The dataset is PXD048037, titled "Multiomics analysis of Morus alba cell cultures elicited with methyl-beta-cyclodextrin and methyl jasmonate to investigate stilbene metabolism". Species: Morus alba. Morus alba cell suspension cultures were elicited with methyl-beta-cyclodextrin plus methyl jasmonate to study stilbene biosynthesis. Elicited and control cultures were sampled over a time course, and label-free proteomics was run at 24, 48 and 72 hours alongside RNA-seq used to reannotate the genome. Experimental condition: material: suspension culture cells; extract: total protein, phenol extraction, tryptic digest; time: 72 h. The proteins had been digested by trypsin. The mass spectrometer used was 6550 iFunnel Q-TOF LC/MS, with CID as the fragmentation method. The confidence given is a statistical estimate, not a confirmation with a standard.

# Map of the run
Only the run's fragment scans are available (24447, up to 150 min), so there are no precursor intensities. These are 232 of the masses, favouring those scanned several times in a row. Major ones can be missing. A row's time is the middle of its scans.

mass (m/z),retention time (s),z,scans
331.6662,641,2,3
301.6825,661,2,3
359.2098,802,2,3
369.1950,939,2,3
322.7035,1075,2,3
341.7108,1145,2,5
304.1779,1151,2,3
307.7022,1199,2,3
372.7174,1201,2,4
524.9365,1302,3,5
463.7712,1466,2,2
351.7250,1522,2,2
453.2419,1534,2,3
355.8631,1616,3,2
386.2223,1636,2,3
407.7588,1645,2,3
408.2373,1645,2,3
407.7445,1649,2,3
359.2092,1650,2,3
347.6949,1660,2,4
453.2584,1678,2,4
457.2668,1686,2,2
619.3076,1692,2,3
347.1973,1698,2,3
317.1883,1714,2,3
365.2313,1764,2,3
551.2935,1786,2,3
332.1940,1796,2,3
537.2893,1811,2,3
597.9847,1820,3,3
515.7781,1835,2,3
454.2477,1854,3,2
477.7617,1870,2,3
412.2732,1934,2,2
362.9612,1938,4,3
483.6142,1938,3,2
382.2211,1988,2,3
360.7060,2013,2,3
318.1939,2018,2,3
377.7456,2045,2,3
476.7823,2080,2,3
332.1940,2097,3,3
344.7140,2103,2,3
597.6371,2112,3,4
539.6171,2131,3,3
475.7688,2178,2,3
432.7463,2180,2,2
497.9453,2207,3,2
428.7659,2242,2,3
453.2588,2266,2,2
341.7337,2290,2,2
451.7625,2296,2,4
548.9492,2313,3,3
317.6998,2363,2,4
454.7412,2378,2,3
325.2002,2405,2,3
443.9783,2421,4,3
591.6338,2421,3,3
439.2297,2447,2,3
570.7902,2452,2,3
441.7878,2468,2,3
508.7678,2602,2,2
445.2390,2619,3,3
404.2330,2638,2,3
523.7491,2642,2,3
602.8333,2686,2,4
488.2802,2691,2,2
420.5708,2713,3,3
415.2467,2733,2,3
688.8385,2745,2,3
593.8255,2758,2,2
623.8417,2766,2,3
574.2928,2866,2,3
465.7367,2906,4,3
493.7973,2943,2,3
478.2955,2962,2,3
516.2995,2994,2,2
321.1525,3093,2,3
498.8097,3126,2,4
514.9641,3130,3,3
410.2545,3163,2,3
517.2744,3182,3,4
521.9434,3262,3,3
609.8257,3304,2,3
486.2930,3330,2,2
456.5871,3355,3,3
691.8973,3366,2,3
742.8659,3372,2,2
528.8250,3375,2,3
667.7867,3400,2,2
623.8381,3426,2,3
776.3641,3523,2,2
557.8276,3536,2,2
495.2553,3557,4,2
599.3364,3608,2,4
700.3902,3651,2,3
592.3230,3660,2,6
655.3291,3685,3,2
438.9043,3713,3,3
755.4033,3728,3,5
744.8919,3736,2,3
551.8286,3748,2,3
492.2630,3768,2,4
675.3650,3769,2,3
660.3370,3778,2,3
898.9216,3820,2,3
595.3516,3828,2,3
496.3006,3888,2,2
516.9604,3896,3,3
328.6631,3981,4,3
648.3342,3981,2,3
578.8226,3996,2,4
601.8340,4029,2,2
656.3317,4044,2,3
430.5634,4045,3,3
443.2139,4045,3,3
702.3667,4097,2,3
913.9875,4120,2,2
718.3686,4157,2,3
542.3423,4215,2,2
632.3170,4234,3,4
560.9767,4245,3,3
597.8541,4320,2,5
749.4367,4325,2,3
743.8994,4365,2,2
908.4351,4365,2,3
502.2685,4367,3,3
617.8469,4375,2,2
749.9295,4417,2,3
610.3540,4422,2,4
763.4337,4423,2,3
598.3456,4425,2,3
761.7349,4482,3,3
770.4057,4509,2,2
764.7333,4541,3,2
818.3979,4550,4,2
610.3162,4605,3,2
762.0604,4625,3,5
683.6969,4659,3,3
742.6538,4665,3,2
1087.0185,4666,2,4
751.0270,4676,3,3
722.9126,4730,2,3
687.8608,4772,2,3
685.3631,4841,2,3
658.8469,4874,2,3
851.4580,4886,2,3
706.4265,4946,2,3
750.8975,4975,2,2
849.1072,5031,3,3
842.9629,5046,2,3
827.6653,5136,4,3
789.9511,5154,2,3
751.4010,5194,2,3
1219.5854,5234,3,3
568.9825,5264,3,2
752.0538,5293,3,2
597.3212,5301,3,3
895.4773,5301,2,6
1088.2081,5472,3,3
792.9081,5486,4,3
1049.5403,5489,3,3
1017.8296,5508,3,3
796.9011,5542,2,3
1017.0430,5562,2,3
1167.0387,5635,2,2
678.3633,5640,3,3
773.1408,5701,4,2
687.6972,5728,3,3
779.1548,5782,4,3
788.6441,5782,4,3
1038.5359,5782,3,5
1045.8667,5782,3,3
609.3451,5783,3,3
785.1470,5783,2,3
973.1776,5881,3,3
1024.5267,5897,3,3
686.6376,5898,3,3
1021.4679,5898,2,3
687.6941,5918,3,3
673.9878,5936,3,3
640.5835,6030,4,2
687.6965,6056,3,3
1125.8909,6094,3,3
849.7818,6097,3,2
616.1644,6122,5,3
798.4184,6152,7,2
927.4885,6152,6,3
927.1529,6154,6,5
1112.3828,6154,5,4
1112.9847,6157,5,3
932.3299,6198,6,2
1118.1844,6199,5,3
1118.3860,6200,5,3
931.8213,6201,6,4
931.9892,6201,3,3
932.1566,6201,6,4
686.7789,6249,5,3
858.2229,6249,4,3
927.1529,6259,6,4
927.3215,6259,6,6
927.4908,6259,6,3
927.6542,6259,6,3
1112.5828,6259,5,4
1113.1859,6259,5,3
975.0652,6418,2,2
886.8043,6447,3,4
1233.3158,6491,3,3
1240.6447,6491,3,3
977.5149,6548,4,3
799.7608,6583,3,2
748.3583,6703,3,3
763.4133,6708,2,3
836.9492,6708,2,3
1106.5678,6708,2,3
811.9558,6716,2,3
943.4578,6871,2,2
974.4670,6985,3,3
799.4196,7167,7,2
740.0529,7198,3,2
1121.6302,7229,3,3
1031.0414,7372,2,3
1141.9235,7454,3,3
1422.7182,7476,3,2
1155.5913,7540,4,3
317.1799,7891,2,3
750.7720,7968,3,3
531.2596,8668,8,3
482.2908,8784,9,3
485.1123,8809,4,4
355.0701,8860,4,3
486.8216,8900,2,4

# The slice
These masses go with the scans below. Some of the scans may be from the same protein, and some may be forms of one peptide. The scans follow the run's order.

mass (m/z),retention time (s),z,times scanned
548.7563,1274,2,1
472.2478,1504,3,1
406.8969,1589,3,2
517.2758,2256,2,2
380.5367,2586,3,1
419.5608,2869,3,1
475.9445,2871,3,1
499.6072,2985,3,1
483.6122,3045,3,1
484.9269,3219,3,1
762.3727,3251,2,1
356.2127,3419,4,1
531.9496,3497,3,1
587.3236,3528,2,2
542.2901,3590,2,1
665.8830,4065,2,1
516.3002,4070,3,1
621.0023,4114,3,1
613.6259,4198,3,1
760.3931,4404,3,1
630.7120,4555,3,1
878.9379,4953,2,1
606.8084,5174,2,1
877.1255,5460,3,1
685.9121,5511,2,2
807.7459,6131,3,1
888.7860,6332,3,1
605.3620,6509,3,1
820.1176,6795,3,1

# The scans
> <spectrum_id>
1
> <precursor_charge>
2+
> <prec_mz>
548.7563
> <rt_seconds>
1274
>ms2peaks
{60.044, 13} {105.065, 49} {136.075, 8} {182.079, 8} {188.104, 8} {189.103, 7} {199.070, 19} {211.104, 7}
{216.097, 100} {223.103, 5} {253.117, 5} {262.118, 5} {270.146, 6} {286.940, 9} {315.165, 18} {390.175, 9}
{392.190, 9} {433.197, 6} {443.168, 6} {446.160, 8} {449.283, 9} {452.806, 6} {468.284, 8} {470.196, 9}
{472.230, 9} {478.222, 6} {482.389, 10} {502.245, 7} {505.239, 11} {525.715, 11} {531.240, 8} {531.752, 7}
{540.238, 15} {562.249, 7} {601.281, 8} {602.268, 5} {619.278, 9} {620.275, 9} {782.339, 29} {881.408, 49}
Assignments: y1 +Y 182.079; y2 +A 253.117; y3 +H 390.175; y5 +TQ 619.278; y6 +Y 782.339; y7 +V 881.408; y8 2+ +Q 505.239; b2 +SQ 216.097; b3 +V 315.165; b4 +Y 478.222; y5-H2O 601.281; b2-NH3 199.070; b5-NH3 562.249; a1 60.044; a2 188.104; parent-NH3 2+ 540.238; imm. Y 136.075
Candidates, best first: {"SQVYTQHAY": "very high"}
Source protein: Proteasome subunit alpha type-6 (L484_008166, W9SHH6, Morus notabilis)

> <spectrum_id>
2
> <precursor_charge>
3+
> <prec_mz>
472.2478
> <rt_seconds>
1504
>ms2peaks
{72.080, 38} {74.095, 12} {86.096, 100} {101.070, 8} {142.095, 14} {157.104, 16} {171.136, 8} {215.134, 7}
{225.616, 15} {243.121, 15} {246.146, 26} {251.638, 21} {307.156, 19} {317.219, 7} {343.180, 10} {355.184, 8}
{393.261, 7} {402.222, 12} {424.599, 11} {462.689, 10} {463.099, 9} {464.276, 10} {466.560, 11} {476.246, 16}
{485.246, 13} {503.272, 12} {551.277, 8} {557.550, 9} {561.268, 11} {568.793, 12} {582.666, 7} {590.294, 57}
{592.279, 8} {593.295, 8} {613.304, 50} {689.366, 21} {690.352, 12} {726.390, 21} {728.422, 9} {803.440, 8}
Assignments: y4 476.246; y5 +N 590.294; b4 485.246; b5 +Q 613.304; b5 2+ 307.156; b6 +L 726.390; b6-NH3 2+ 355.184; b10-NH3 2+ 568.793; imm. V 72.080; imm. L/I 86.096; imm. Q 101.070
Candidates, best first: {"RAEQQLVNDVSR": "high"}
Source protein: Aspartate aminotransferase (L484_007268, W9S171, Morus notabilis)

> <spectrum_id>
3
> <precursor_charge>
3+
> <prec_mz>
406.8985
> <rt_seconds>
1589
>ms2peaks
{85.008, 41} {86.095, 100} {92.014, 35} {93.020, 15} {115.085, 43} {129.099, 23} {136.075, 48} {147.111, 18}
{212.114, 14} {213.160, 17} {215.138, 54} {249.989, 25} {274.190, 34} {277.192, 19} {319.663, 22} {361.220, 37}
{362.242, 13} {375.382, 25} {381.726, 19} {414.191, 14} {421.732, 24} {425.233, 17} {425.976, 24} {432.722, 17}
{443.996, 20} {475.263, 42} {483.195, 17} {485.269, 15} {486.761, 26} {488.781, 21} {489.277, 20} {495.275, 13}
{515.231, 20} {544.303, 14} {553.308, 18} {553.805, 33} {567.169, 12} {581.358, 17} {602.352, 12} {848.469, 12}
Assignments: y2 +VR 274.190; y3 +S 361.220; y4 +N 475.263; y5 2+ +Y 319.663; y7 +PI 848.469; y8 2+ +K 488.781; y9 2+ +E 553.308; b5 581.358; y9-H2O 2+ 544.303; a2 215.138; imm. L/I 86.095; imm. Y 136.075
Candidates, best first: {"LEKPIYNSVR": "very high"}
Source protein: Methionine aminopeptidase 2 (L484_018122, W9QVB3, Morus notabilis)

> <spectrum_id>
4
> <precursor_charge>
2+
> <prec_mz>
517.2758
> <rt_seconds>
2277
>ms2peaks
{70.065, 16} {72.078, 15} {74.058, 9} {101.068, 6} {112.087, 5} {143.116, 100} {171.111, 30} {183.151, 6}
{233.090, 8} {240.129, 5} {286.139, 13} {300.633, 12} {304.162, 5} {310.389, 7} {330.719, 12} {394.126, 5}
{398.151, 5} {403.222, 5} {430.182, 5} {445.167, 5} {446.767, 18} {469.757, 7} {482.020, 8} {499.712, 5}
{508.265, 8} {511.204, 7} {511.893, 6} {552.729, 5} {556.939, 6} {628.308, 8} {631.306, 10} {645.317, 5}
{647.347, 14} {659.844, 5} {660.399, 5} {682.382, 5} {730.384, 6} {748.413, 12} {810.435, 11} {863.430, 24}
Assignments: y2 +ER 304.162; y3 +V 403.222; y5 +ML 647.347; y6 +T 748.413; y7 +D 863.430; b2 +AV 171.111; b3 +D 286.139; b6 +TML 631.306; b7 +V 730.384; a2 143.116; parent-H2O 2+ 508.265; imm. V 72.078; imm. R-NH3 112.087
Candidates, best first: {"AVDTMLVER": "high"}
Source protein: phosphoribosylamine--glycine ligase (L484_002332, W9R8C0, Morus notabilis)

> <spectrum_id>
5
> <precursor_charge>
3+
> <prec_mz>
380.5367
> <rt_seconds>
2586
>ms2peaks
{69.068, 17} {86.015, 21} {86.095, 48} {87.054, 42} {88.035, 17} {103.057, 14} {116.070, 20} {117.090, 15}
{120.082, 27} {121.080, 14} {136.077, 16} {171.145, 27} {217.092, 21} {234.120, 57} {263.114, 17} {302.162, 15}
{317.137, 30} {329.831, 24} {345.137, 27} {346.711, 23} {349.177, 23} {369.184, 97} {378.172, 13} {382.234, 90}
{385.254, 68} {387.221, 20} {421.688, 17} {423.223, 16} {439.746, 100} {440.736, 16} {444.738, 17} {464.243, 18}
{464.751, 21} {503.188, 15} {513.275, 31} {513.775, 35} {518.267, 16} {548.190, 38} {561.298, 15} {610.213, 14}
Assignments: y3 +PLR 385.254; y6 2+ +GHI 346.711; y7 2+ +A 382.234; y8 2+ +D 439.746; y9 2+ +F 513.275; b7 2+ 378.172; a1 87.054; a2 234.120; imm. L/I 86.095; imm. F 120.082; y9 2+ 13C 513.775
Candidates, best first: {"NFDAGHIPLR": "very high"}
Source protein: Methionine aminopeptidase 2 (L484_018122, W9QVB3, Morus notabilis)

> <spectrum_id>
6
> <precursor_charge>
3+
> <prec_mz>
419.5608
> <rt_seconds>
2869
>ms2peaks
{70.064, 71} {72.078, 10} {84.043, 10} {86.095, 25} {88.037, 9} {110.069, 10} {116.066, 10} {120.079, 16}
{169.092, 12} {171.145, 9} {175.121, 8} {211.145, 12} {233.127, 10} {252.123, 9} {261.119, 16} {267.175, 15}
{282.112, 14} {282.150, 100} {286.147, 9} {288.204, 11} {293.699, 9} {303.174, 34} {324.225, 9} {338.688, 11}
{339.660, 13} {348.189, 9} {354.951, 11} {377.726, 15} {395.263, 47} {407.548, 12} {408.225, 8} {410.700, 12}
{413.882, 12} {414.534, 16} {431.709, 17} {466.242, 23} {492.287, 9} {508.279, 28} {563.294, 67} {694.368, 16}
Assignments: y1 +R 175.121; y2 +Q 303.174; y3 +Y 466.242; y4 +P 563.294; y4 2+ 282.150; y5 2+ +D 339.660; y7 2+ +PS 431.709; b4 395.263; b7 +PSD 694.368; y2-NH3 286.147; parent-NH3 3+ 413.882; int(PL) 211.145; int(PLL) 324.225; imm. P 70.064; imm. Q-NH3 84.043; imm. L/I 86.095
Candidates, best first: {"APLLPSDPYQR": "very high"}
Source protein: Glutathione S-transferase (L484_002960, W9RU43, Morus notabilis)

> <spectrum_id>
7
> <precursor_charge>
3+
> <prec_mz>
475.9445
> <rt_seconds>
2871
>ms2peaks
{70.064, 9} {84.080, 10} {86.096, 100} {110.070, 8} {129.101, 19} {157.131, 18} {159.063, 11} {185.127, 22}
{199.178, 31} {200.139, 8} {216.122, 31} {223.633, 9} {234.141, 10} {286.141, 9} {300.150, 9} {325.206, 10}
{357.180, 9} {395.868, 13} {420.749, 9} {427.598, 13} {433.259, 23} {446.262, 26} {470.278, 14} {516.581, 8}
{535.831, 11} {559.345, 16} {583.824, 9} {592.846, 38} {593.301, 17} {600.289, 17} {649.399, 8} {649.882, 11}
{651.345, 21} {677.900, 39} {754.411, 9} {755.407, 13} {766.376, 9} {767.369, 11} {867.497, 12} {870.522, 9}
Assignments: y4 446.262; y4 2+ 223.633; y5 +L 559.345; y8 +PTI 870.522; y11 2+ +DAK 592.846; y12 2+ +L 649.399; y13 2+ +G 677.900; b4 357.180; b8 754.411; b9 +I 867.497; y1-H2O 129.101; parent-NH3 3+ 470.278; int(AK) 200.139; int(GLD) 286.141; imm. P 70.064; imm. K-NH3 84.080; imm. L/I 86.096
Candidates, best first: {"AGLDAKPTILVAEK": "high"}
Source protein: D-3-phosphoglycerate dehydrogenase (L484_027471, W9SMF3, Morus notabilis)

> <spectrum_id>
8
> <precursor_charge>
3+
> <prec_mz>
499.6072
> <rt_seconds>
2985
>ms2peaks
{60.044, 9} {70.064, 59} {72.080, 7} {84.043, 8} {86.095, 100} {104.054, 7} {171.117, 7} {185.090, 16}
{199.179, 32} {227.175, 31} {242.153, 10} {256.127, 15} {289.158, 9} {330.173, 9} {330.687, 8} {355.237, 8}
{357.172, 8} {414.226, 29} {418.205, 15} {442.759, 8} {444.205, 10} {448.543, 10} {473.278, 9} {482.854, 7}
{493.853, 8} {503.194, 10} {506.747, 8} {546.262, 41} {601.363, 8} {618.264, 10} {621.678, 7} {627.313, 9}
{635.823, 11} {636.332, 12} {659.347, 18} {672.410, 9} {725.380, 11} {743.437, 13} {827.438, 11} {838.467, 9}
Assignments: y2 +NR 289.158; y3 +E 418.205; y4 +Q 546.262; y5 +I 659.347; y5 2+ 330.173; y7 +PA 827.438; y7 2+ 414.226; y12 2+ 635.823; b2 +LI 227.175; b9 838.467; y12-NH3 2+ 627.313; a2 199.179; imm. S 60.044; imm. P 70.064; imm. E-H2O 84.043; imm. L/I 86.095
Candidates, best first: {"LILGADSPAIQENR": "high"}
Source protein: Aspartate aminotransferase (L484_007268, W9S171, Morus notabilis)

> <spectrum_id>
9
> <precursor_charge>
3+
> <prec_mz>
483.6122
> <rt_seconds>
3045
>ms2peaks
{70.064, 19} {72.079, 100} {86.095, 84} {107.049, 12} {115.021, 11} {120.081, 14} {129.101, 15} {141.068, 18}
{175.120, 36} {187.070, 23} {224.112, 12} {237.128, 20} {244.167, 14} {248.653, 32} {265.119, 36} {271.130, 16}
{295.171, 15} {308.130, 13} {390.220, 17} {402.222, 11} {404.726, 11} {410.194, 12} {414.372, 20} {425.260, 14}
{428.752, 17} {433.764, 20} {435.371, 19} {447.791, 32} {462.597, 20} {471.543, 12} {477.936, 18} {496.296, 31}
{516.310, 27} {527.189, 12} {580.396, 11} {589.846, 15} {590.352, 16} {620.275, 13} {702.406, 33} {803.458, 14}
Assignments: no ion series assigned
Candidates, best first: not identified

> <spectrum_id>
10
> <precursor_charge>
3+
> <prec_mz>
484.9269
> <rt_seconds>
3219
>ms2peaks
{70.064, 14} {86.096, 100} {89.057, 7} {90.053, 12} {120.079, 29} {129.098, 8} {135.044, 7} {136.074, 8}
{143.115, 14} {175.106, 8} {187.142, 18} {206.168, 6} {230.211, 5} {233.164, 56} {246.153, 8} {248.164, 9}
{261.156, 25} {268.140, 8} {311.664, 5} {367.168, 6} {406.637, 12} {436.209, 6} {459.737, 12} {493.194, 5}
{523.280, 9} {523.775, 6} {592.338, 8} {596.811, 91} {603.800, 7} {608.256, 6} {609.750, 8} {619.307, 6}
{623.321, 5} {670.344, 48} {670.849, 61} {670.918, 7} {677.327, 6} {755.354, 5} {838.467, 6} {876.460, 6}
Assignments: y2 +TK 248.164; y9 2+ 523.280; y10 2+ +F 596.811; y11 2+ +F 670.344; b2 +LF 261.156; b7 2+ 459.737; a2 233.164; imm. P 70.064; imm. L/I 86.096; imm. F 120.079; y11 2+ 13C 670.849
Candidates, best first: {"LFFRPEQVGMTK": "high"}
Source protein: Ubiquitin-like modifier-activating enzyme 5 (L484_005507, W9RVL0, Morus notabilis)

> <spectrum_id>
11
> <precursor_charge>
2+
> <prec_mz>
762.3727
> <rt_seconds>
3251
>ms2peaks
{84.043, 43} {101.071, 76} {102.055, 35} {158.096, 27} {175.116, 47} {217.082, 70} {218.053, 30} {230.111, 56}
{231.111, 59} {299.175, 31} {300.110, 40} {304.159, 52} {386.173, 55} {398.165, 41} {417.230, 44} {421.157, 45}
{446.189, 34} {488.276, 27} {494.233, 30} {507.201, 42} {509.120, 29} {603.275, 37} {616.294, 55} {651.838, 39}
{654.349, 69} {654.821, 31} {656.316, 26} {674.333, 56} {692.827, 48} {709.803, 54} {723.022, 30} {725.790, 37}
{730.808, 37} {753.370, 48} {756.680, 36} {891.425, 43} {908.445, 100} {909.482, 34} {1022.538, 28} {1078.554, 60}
Assignments: y1 +R 175.116; y2 +E 304.159; y4 +AI 488.276; y6 +AD 674.333; y8 +FS 908.445; y10 +GL 1078.554; b2 +SE 217.082; b4 +TQ 446.189; b6 +GL 616.294; y8-NH3 891.425; parent-H2O 2+ 753.370; imm. E-H2O 84.043; imm. Q 101.071; imm. E 102.055
Candidates, best first: {"SETQGLFSADAIER": "very high"}
Source protein: alanine transaminase (L484_017993, W9RA79, Morus notabilis)

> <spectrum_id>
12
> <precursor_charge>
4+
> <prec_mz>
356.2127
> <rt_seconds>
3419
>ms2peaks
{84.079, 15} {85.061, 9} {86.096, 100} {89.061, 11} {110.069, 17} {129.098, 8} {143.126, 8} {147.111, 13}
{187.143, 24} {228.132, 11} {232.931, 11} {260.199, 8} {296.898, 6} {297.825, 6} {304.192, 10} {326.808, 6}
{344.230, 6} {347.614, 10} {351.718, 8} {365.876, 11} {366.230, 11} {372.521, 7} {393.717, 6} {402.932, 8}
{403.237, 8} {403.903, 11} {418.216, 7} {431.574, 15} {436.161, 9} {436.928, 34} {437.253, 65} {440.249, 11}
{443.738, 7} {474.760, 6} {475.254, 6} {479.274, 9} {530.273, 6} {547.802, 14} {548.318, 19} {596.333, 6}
Assignments: y1 +K 147.111; y2 +I 260.199; y8 2+ 479.274; y9 2+ +H 547.802; y10 3+ +L 403.237; y11 3+ +T 436.928; a2 187.143; int(VQ) 228.132; imm. L/I 86.096; imm. H 110.069
Candidates, best first: {"LTLHGLVQHYIK": "very high"}
Source protein: RNA helicase (L484_011633, W9RQF9, Morus notabilis)

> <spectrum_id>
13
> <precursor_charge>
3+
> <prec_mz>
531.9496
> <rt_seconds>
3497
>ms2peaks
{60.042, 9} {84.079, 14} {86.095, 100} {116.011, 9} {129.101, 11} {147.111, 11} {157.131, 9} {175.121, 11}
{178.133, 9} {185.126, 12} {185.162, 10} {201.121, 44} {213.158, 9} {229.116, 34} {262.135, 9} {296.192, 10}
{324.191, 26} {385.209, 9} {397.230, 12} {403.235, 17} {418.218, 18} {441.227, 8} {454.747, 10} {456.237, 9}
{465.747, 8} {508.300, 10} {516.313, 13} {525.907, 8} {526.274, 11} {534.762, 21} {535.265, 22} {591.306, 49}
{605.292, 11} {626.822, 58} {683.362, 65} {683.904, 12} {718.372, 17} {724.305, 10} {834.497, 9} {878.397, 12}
Assignments: y1 +K 147.111; y2 +D 262.135; y7 2+ 397.230; y8 2+ +D 454.747; y9 2+ +C[Carbamidomethyl] 534.762; y10 2+ +L 591.306; y11 2+ +A 626.822; y11 3+ 418.218; y12 2+ +L 683.362; b2 +EV 229.116; y1-H2O 129.101; b3-H2O 324.191; a2 201.121; parent-NH3 3+ 526.274; int(LA) 185.126; int(VL) 213.158; imm. L/I 86.095; y9 2+ 13C 535.265
Candidates, best first: {"EVLALC[Carbamidomethyl]DHPAILDK": "very high"}
Source protein: alanine transaminase (L484_017993, W9RA79, Morus notabilis)

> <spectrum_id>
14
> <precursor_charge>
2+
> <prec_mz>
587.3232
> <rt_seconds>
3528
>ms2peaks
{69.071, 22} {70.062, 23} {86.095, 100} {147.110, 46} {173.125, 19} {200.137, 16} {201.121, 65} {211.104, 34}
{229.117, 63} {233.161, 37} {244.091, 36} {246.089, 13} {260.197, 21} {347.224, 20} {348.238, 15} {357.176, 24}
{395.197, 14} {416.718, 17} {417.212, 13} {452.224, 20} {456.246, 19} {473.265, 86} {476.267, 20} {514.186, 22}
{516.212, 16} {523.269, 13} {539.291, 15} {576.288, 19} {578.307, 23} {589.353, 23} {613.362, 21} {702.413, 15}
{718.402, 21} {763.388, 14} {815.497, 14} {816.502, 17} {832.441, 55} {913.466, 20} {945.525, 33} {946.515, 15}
Assignments: y1 +K 147.110; y2 +L 260.197; y3 +S 347.224; y4 +E 476.267; y5 +L 589.353; y6 +E 718.402; y7 +N 832.441; y7 2+ 416.718; y8 +L 945.525; y8 2+ 473.265; b2 +EV 229.117; b4 +LN 456.246; b2-H2O 211.104; a2 201.121; parent-H2O 2+ 578.307; int(NE) 244.091; int(LNE) 357.176; imm. L/I 86.095
Candidates, best first: {"EVLNELESLK": "very high"}
Source protein: Ubiquitin-like modifier-activating enzyme 5 (L484_005507, W9RVL0, Morus notabilis)

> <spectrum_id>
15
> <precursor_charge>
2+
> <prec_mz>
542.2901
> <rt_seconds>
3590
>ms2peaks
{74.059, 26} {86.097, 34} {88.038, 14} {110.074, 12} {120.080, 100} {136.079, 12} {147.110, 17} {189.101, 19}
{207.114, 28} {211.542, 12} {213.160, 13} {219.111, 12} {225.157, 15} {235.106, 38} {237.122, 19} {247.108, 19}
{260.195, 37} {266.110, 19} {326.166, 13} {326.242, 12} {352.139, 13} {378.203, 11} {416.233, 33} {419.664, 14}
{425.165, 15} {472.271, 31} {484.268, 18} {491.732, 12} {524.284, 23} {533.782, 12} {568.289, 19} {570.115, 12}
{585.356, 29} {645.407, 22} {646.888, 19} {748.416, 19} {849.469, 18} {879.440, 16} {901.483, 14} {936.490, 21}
Assignments: y1 +K 147.110; y2 +I 260.195; y4 +PD 472.271; y5 +L 585.356; y6 +Y 748.416; y7 +T 849.469; y8 +S 936.490; b2 +FS 235.106; y7-H2O 2+ 416.233; a2 207.114; parent-NH3 2+ 533.782; int(LPD) 326.166; imm. T 74.059; imm. L/I 86.097; imm. D 88.038; imm. F 120.080
Candidates, best first: {"FSTYLPDIK": "low", "FSTYLPDLK": "low"}
I/L variants: identical fragment masses.
Source protein: RNA helicase (L484_011633, W9RQF9, Morus notabilis)

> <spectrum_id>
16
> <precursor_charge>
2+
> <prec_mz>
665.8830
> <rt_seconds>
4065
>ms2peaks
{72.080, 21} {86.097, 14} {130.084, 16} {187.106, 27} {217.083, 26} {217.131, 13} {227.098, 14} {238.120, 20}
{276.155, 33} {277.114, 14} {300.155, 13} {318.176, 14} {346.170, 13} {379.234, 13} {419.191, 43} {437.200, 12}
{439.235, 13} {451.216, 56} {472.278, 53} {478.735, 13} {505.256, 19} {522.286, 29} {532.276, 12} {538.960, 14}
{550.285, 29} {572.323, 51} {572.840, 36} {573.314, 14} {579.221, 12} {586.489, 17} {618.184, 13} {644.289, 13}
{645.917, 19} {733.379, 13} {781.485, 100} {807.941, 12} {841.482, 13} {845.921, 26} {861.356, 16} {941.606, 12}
Assignments: y2 +EK 276.155; y4 +PV 472.278; y7 +PLV 781.485; y10 2+ +SYL 572.840; b2 +VS 187.106; b4 +SY 437.200; b5 +L 550.285; y1-NH3 130.084; b4-H2O 419.191; b5-H2O 532.276; b8-H2O 841.482; int(SSYL) 451.216; imm. V 72.080; imm. L/I 86.097
Candidates, best first: {"VSSYLPLVPVEK": "high"}
Source protein: Rubber elongation factor (C9E7B4, Morus alba)

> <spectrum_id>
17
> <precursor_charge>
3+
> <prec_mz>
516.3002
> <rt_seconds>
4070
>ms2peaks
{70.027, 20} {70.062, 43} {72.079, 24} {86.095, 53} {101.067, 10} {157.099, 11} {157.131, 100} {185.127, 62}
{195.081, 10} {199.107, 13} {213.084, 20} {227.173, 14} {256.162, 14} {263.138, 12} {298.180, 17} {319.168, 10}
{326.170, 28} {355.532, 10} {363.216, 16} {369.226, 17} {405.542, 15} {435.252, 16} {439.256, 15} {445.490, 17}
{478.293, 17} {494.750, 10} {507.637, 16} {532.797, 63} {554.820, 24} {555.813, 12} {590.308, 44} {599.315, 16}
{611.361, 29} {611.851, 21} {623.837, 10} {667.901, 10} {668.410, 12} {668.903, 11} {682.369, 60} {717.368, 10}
Assignments: no ion series assigned
Candidates, best first: no reliable match

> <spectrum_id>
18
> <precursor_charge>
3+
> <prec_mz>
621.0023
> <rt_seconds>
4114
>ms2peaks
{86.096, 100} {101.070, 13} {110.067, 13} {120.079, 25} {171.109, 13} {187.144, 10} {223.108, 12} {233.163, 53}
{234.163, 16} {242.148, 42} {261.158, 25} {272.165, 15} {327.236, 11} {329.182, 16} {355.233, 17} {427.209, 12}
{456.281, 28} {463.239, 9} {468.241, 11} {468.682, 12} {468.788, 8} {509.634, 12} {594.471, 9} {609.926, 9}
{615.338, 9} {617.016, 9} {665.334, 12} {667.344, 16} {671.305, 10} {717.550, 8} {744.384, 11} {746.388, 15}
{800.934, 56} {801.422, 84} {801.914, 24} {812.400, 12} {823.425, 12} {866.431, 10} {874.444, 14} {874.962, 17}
Assignments: y4 468.241; y6 +AQ 667.344; y8 +GV 823.425; y14 2+ 744.384; y15 2+ +L 800.934; y16 2+ +F 874.444; b2 +IF 261.158; b7 812.400; b8 2+ +L 463.239; a2 233.163; imm. L/I 86.096; imm. Q 101.070; imm. F 120.079
Candidates, best first: {"IFLEDGHLIGVAQSYAK": "very high"}
Source protein: Aspartate aminotransferase (L484_010371, W9RZ69, Morus notabilis)

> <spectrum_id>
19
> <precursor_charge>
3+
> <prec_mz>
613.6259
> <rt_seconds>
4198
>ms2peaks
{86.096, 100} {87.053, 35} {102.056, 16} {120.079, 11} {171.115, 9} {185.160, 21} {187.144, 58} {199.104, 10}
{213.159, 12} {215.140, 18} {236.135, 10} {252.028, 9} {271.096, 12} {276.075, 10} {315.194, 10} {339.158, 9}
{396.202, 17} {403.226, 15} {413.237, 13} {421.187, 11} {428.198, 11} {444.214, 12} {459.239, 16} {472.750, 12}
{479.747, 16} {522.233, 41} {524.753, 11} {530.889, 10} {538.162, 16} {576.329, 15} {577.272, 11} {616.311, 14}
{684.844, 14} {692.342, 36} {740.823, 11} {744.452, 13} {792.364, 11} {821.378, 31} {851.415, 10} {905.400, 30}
Assignments: y3 +C[Carbamidomethyl]NK 421.187; y4 +T 522.233; y6 +GI 692.342; y7 +E 821.378; y9 2+ +NL 524.753; b2 +TL 215.140; b8 905.400; a2 187.144; int(GI) 171.115; int(LEGI) 413.237; imm. L/I 86.096; imm. E 102.056; imm. F 120.079
Candidates, best first: {"TLEDAFNNLEGITC[Carbamidomethyl]NK": "high"}
Source protein: alanine transaminase (L484_017993, W9RA79, Morus notabilis)

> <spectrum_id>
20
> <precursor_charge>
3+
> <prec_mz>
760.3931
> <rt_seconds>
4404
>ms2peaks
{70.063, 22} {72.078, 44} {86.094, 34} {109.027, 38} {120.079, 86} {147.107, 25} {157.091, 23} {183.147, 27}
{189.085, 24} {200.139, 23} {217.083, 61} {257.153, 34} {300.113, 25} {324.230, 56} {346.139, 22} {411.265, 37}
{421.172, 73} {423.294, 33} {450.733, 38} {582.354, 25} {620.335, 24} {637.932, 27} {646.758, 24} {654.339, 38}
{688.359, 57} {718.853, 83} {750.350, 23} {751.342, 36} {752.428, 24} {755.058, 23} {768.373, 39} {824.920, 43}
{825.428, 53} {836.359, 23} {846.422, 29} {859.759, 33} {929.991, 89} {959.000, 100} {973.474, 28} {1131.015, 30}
Assignments: y7 846.422; y12 2+ 718.853; y13 2+ +V 768.373; y14 2+ +L 824.920; y16 2+ +PI 929.991; y18 3+ +FG 688.359; b2 +DT 217.083; b4 +FG 421.172; b3-H2O 346.139; a2 189.085; int(PIL) 324.230; int(PILV) 423.294; imm. P 70.063; imm. V 72.078; imm. L/I 86.094; imm. F 120.079; y14 2+ 13C 825.428
Candidates, best first: {"DTFGPILVPSDKYWGAQTQR": "high"}
Source protein: fumarate hydratase (L484_007482, W9RTY2, Morus notabilis)

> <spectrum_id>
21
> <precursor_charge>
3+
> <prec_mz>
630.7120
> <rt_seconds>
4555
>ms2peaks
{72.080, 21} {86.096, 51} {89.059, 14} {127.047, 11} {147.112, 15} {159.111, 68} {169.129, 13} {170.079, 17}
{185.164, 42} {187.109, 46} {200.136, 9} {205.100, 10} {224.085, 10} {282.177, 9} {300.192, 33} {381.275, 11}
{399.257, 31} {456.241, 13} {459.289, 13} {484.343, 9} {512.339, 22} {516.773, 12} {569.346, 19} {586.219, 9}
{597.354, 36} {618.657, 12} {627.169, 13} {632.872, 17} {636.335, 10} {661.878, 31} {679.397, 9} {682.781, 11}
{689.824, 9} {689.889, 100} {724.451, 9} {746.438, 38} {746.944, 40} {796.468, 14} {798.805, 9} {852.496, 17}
Assignments: y1 +K 147.112; y4 +QLA 459.289; y12 2+ 597.354; y13 2+ +A 632.872; y15 2+ +GG 689.889; y16 2+ +L 746.438; y18 2+ +LV 852.496; b2 +SV 187.109; b3 +L 300.192; b4 +V 399.257; b5 +L 512.339; b3-H2O 282.177; a2 159.111; imm. V 72.080; imm. L/I 86.096; y16 2+ 13C 746.944
Candidates, best first: {"SVLVLGGAGGVGTHIIQLAK": "high"}
Source protein: Quinone oxidoreductase-like protein (L484_020497, W9S0M4, Morus notabilis)

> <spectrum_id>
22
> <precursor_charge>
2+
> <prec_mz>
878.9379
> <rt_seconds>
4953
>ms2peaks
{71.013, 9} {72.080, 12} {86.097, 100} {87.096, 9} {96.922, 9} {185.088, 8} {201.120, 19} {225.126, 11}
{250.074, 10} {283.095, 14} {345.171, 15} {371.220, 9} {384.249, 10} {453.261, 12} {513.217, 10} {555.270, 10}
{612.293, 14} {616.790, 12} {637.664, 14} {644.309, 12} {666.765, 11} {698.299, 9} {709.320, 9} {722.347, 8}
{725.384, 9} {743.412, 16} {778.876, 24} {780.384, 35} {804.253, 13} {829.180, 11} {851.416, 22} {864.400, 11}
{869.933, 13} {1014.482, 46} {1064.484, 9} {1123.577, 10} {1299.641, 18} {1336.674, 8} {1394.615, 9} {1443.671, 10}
Assignments: y6 780.384; y7 +A 851.416; y8 +Y 1014.482; y11 +DAV 1299.641; y13 +GS 1443.671; y13 2+ 722.347; y14 2+ +I 778.876; b2 +IS 201.120; b4 +IG 371.220; b7 +SDA 644.309; b6-H2O 555.270; b8-H2O 725.384; parent-H2O 2+ 869.933; imm. V 72.080; imm. L/I 86.097
Candidates, best first: {"ISIGSDAVYAAEEYLR": "high"}
Source protein: Imidazole glycerol phosphate synthase hisHF (L484_008077, W9R2X5, Morus notabilis)

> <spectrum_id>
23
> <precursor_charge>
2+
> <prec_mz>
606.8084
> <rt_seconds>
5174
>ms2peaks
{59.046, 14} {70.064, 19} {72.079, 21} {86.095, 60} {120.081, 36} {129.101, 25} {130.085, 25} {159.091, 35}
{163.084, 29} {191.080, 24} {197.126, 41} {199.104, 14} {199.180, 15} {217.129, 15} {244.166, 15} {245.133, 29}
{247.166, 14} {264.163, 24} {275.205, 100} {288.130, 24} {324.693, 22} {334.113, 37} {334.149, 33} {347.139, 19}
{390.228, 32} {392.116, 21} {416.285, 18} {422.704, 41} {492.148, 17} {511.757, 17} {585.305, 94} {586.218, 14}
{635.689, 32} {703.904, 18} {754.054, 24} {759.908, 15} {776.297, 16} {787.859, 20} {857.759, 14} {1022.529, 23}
Assignments: no ion series assigned
Candidates, best first: none found

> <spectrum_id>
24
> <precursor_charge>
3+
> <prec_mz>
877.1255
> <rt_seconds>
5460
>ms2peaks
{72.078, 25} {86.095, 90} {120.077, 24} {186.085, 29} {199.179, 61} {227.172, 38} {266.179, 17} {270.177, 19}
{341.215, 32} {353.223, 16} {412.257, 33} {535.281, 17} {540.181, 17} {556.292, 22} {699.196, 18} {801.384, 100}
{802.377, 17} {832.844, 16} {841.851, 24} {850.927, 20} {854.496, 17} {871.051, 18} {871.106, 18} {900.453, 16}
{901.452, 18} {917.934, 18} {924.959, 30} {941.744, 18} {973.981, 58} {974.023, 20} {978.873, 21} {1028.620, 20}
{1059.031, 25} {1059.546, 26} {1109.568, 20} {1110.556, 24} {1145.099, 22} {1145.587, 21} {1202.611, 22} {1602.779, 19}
Assignments: y7 900.453; y15 2+ 801.384; y16 2+ +V 850.927; y18 2+ +VF 973.981; y20 2+ +GI 1059.031; y21 2+ +T 1109.568; y22 2+ +A 1145.099; b2 +LL 227.172; b3 +N 341.215; b4 +A 412.257; b10 1028.620; b23-H2O 2+ 1145.587; a2 199.179; imm. V 72.078; imm. L/I 86.095; y7 13C 901.452
Candidates, best first: {"LLNATGIVFVPGSGFGQAPGTWHFR": "high"}
Source protein: alanine transaminase (L484_017993, W9RA79, Morus notabilis)

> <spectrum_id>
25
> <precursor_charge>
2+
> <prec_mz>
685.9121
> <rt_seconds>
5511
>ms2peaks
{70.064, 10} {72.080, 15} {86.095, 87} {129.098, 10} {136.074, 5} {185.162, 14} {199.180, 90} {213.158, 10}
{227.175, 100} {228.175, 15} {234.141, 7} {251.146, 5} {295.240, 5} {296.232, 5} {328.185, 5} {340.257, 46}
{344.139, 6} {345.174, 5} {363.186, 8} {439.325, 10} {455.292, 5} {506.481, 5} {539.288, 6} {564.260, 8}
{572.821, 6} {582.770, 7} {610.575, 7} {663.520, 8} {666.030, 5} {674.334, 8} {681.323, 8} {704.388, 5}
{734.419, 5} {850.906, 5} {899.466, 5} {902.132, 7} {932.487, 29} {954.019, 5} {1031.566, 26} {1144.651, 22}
Assignments: y2 +SK 234.141; y3 +E 363.186; y6 +DLL 704.388; y8 +DI 932.487; y9 +V 1031.566; y10 +L 1144.651; y10 2+ 572.821; b2 +LL 227.175; b3 +L 340.257; b4 +V 439.325; y3-H2O 345.174; a2 199.180; int(LV-CO) 185.162; int(LV) 213.158; int(LVD) 328.185; imm. V 72.080; imm. L/I 86.095
Candidates, best first: {"LLLVDIDLLESK": "very high"}
Source protein: 26S proteasome non-ATPase regulatory subunit 11 (L484_020511, W9SB87, Morus notabilis)

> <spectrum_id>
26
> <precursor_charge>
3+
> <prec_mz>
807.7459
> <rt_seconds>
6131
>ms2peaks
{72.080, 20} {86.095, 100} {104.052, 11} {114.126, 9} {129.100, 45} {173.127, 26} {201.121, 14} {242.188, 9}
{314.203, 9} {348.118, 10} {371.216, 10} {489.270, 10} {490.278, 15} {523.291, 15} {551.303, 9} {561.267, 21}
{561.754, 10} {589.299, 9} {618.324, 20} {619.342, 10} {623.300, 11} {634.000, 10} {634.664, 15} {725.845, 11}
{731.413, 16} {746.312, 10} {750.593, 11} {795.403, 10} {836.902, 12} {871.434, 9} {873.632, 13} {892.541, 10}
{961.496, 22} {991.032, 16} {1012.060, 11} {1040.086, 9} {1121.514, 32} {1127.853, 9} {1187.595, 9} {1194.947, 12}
Assignments: y4 489.270; y5 +E 618.324; y6 +L 731.413; y8 +ET 961.496; y9 +C[Carbamidomethyl] 1121.514; y9 2+ 561.267; y12 2+ +TDL 725.845; b2 +SI 201.121; b3 +L 314.203; b11 1187.595; b14 2+ +LC[Carbamidomethyl]E 795.403; b15-H2O 2+ 836.902; a2 173.127; int(LK) 242.188; imm. V 72.080; imm. L/I 86.095; imm. M 104.052
Candidates, best first: {"SILKPGMLMTDLC[Carbamidomethyl]ETLENTVR": "very high"}
Source protein: Methionine aminopeptidase 2 (L484_018122, W9QVB3, Morus notabilis)

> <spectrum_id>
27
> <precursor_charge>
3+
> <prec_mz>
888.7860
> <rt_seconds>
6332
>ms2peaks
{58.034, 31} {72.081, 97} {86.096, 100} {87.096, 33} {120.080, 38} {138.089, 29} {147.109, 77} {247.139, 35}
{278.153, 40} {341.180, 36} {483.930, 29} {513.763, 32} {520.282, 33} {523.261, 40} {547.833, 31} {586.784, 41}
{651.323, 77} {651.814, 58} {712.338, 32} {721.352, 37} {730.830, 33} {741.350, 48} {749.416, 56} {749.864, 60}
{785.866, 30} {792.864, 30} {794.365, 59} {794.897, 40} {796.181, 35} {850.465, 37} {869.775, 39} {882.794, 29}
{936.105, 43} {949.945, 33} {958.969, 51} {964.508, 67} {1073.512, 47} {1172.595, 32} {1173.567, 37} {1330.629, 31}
Assignments: y1 +K 147.109; y2 +M 278.153; y7 749.416; y8 +T 850.465; y9 +N 964.508; b10 1073.512; b11 +V 1172.595; b11 2+ 586.784; b12 2+ +E 651.323; b16 2+ 794.365; b14-H2O 2+ 721.352; b15-H2O 2+ 749.864; b19-NH3 2+ 949.945; parent-H2O 3+ 882.794; imm. V 72.081; imm. L/I 86.096; imm. F 120.080
Candidates, best first: {"FEALAAHDAFVEASGALNTVATSLMK": "high"}
Source protein: fumarate hydratase (L484_007482, W9RTY2, Morus notabilis)

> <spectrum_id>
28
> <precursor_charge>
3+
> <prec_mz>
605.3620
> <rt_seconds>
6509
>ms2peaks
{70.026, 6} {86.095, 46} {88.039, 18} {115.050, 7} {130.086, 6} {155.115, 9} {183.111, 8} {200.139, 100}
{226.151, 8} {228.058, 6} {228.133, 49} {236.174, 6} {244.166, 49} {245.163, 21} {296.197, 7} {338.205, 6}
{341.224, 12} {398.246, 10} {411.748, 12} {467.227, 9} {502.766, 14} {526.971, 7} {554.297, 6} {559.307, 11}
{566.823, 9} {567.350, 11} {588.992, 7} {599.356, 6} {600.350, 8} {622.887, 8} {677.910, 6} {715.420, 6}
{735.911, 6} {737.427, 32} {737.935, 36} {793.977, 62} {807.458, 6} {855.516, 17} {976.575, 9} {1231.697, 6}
Assignments: y2 +PK 244.166; y10 2+ 622.887; y12 2+ +TQ 737.427; y13 2+ +L 793.977; b2 +NL 228.133; b3 +L 341.224; y1-NH3 130.086; y5-NH3 567.350; b7-NH3 2+ 411.748; a2 200.139; parent-H2O 3+ 599.356; imm. L/I 86.095; y12 2+ 13C 737.935
Candidates, best first: {"NLLTQLRPFFNLIPK": "high"}
Source protein: 26S proteasome non-ATPase regulatory subunit 11 (L484_020511, W9SB87, Morus notabilis)

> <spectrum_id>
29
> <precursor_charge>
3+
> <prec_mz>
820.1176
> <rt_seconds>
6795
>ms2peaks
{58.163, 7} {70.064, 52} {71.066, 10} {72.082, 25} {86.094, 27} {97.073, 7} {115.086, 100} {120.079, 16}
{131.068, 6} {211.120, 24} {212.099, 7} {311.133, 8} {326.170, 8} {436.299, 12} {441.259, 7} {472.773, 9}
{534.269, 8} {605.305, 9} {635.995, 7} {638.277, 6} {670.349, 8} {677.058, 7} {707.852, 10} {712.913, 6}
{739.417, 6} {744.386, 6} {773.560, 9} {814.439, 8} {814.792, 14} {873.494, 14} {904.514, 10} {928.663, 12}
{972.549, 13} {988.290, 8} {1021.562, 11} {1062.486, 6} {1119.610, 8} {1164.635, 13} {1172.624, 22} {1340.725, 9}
Assignments: no ion series assigned
Candidates, best first: unassigned

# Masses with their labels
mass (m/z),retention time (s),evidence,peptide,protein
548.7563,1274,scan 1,SQVYTQHAY,Proteasome subunit alpha type-6 (W9SHH6)
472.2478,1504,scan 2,RAEQQLVNDVSR,Aspartate aminotransferase (W9S171)
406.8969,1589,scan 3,LEKPIYNSVR,Methionine aminopeptidase 2 (W9QVB3)
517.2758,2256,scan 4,AVDTMLVER,phosphoribosylamine--glycine ligase (W9R8C0)
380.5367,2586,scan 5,NFDAGHIPLR,Methionine aminopeptidase 2 (W9QVB3)
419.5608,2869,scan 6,APLLPSDPYQR,Glutathione S-transferase (W9RU43)
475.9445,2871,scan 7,AGLDAKPTILVAEK,D-3-phosphoglycerate dehydrogenase (W9SMF3)
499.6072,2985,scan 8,LILGADSPAIQENR,Aspartate aminotransferase (W9S171)
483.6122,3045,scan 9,no label,-
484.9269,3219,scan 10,LFFRPEQVGMTK,Ubiquitin-like modifier-activating enzyme 5 (W9RVL0)
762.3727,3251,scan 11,SETQGLFSADAIER,alanine transaminase (W9RA79)
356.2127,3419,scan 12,LTLHGLVQHYIK,RNA helicase (W9RQF9)
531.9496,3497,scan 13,EVLALC[Carbamidomethyl]DHPAILDK,alanine transaminase (W9RA79)
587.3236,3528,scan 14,EVLNELESLK,Ubiquitin-like modifier-activating enzyme 5 (W9RVL0)
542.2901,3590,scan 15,FSTYLPDIK (I or L uncertain),RNA helicase (W9RQF9)
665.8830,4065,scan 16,VSSYLPLVPVEK,Rubber elongation factor (C9E7B4)
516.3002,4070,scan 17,no label,-
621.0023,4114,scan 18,IFLEDGHLIGVAQSYAK,Aspartate aminotransferase (W9RZ69)
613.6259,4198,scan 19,TLEDAFNNLEGITC[Carbamidomethyl]NK,alanine transaminase (W9RA79)
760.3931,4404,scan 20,DTFGPILVPSDKYWGAQTQR,fumarate hydratase (W9RTY2)
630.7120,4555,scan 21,SVLVLGGAGGVGTHIIQLAK,Quinone oxidoreductase-like protein (W9S0M4)
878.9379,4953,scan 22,ISIGSDAVYAAEEYLR,Imidazole glycerol phosphate synthase hisHF (W9R2X5)
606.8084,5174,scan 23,no label,-
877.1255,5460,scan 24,LLNATGIVFVPGSGFGQAPGTWHFR,alanine transaminase (W9RA79)
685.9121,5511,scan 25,LLLVDIDLLESK,26S proteasome non-ATPase regulatory subunit 11 (W9SB87)
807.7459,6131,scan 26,SILKPGMLMTDLC[Carbamidomethyl]ETLENTVR,Methionine aminopeptidase 2 (W9QVB3)
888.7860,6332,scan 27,FEALAAHDAFVEASGALNTVATSLMK,fumarate hydratase (W9RTY2)
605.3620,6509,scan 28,NLLTQLRPFFNLIPK,26S proteasome non-ATPase regulatory subunit 11 (W9SB87)
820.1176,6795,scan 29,no label,-

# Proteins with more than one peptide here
- Scans 2 and 8: 2 peptides of Aspartate aminotransferase (L484_007268, W9S171, Morus notabilis). These scans cover residues 112-123 and 143-156 of its 463 residues.
- Scans 3, 5 and 26: 3 peptides of Methionine aminopeptidase 2 (L484_018122, W9QVB3, Morus notabilis). These scans cover residues 78-87, 102-122 and 303-312 of its 395 residues.
- Scans 10 and 14: 2 peptides of Ubiquitin-like modifier-activating enzyme 5 (L484_005507, W9RVL0, Morus notabilis). These scans cover residues 7-16 and 128-139 of its 402 residues.
- Scans 11, 13, 19 and 24: 4 peptides of alanine transaminase (L484_017993, W9RA79, Morus notabilis). These scans cover residues 124-151, 432-447 and 483-507 of its 537 residues.
- Scans 12 and 15: 2 peptides of RNA helicase (L484_011633, W9RQF9, Morus notabilis). These scans cover residues 193-201 and 306-317 of its 518 residues.
- Scans 20 and 27: 2 peptides of fumarate hydratase (L484_007482, W9RTY2, Morus notabilis). These scans cover residues 39-58 and 295-320 of its 494 residues.
- Scans 25 and 28: 2 peptides of 26S proteasome non-ATPase regulatory subunit 11 (L484_020511, W9SB87, Morus notabilis). These scans cover residues 70-84 and 167-178 of its 425 residues.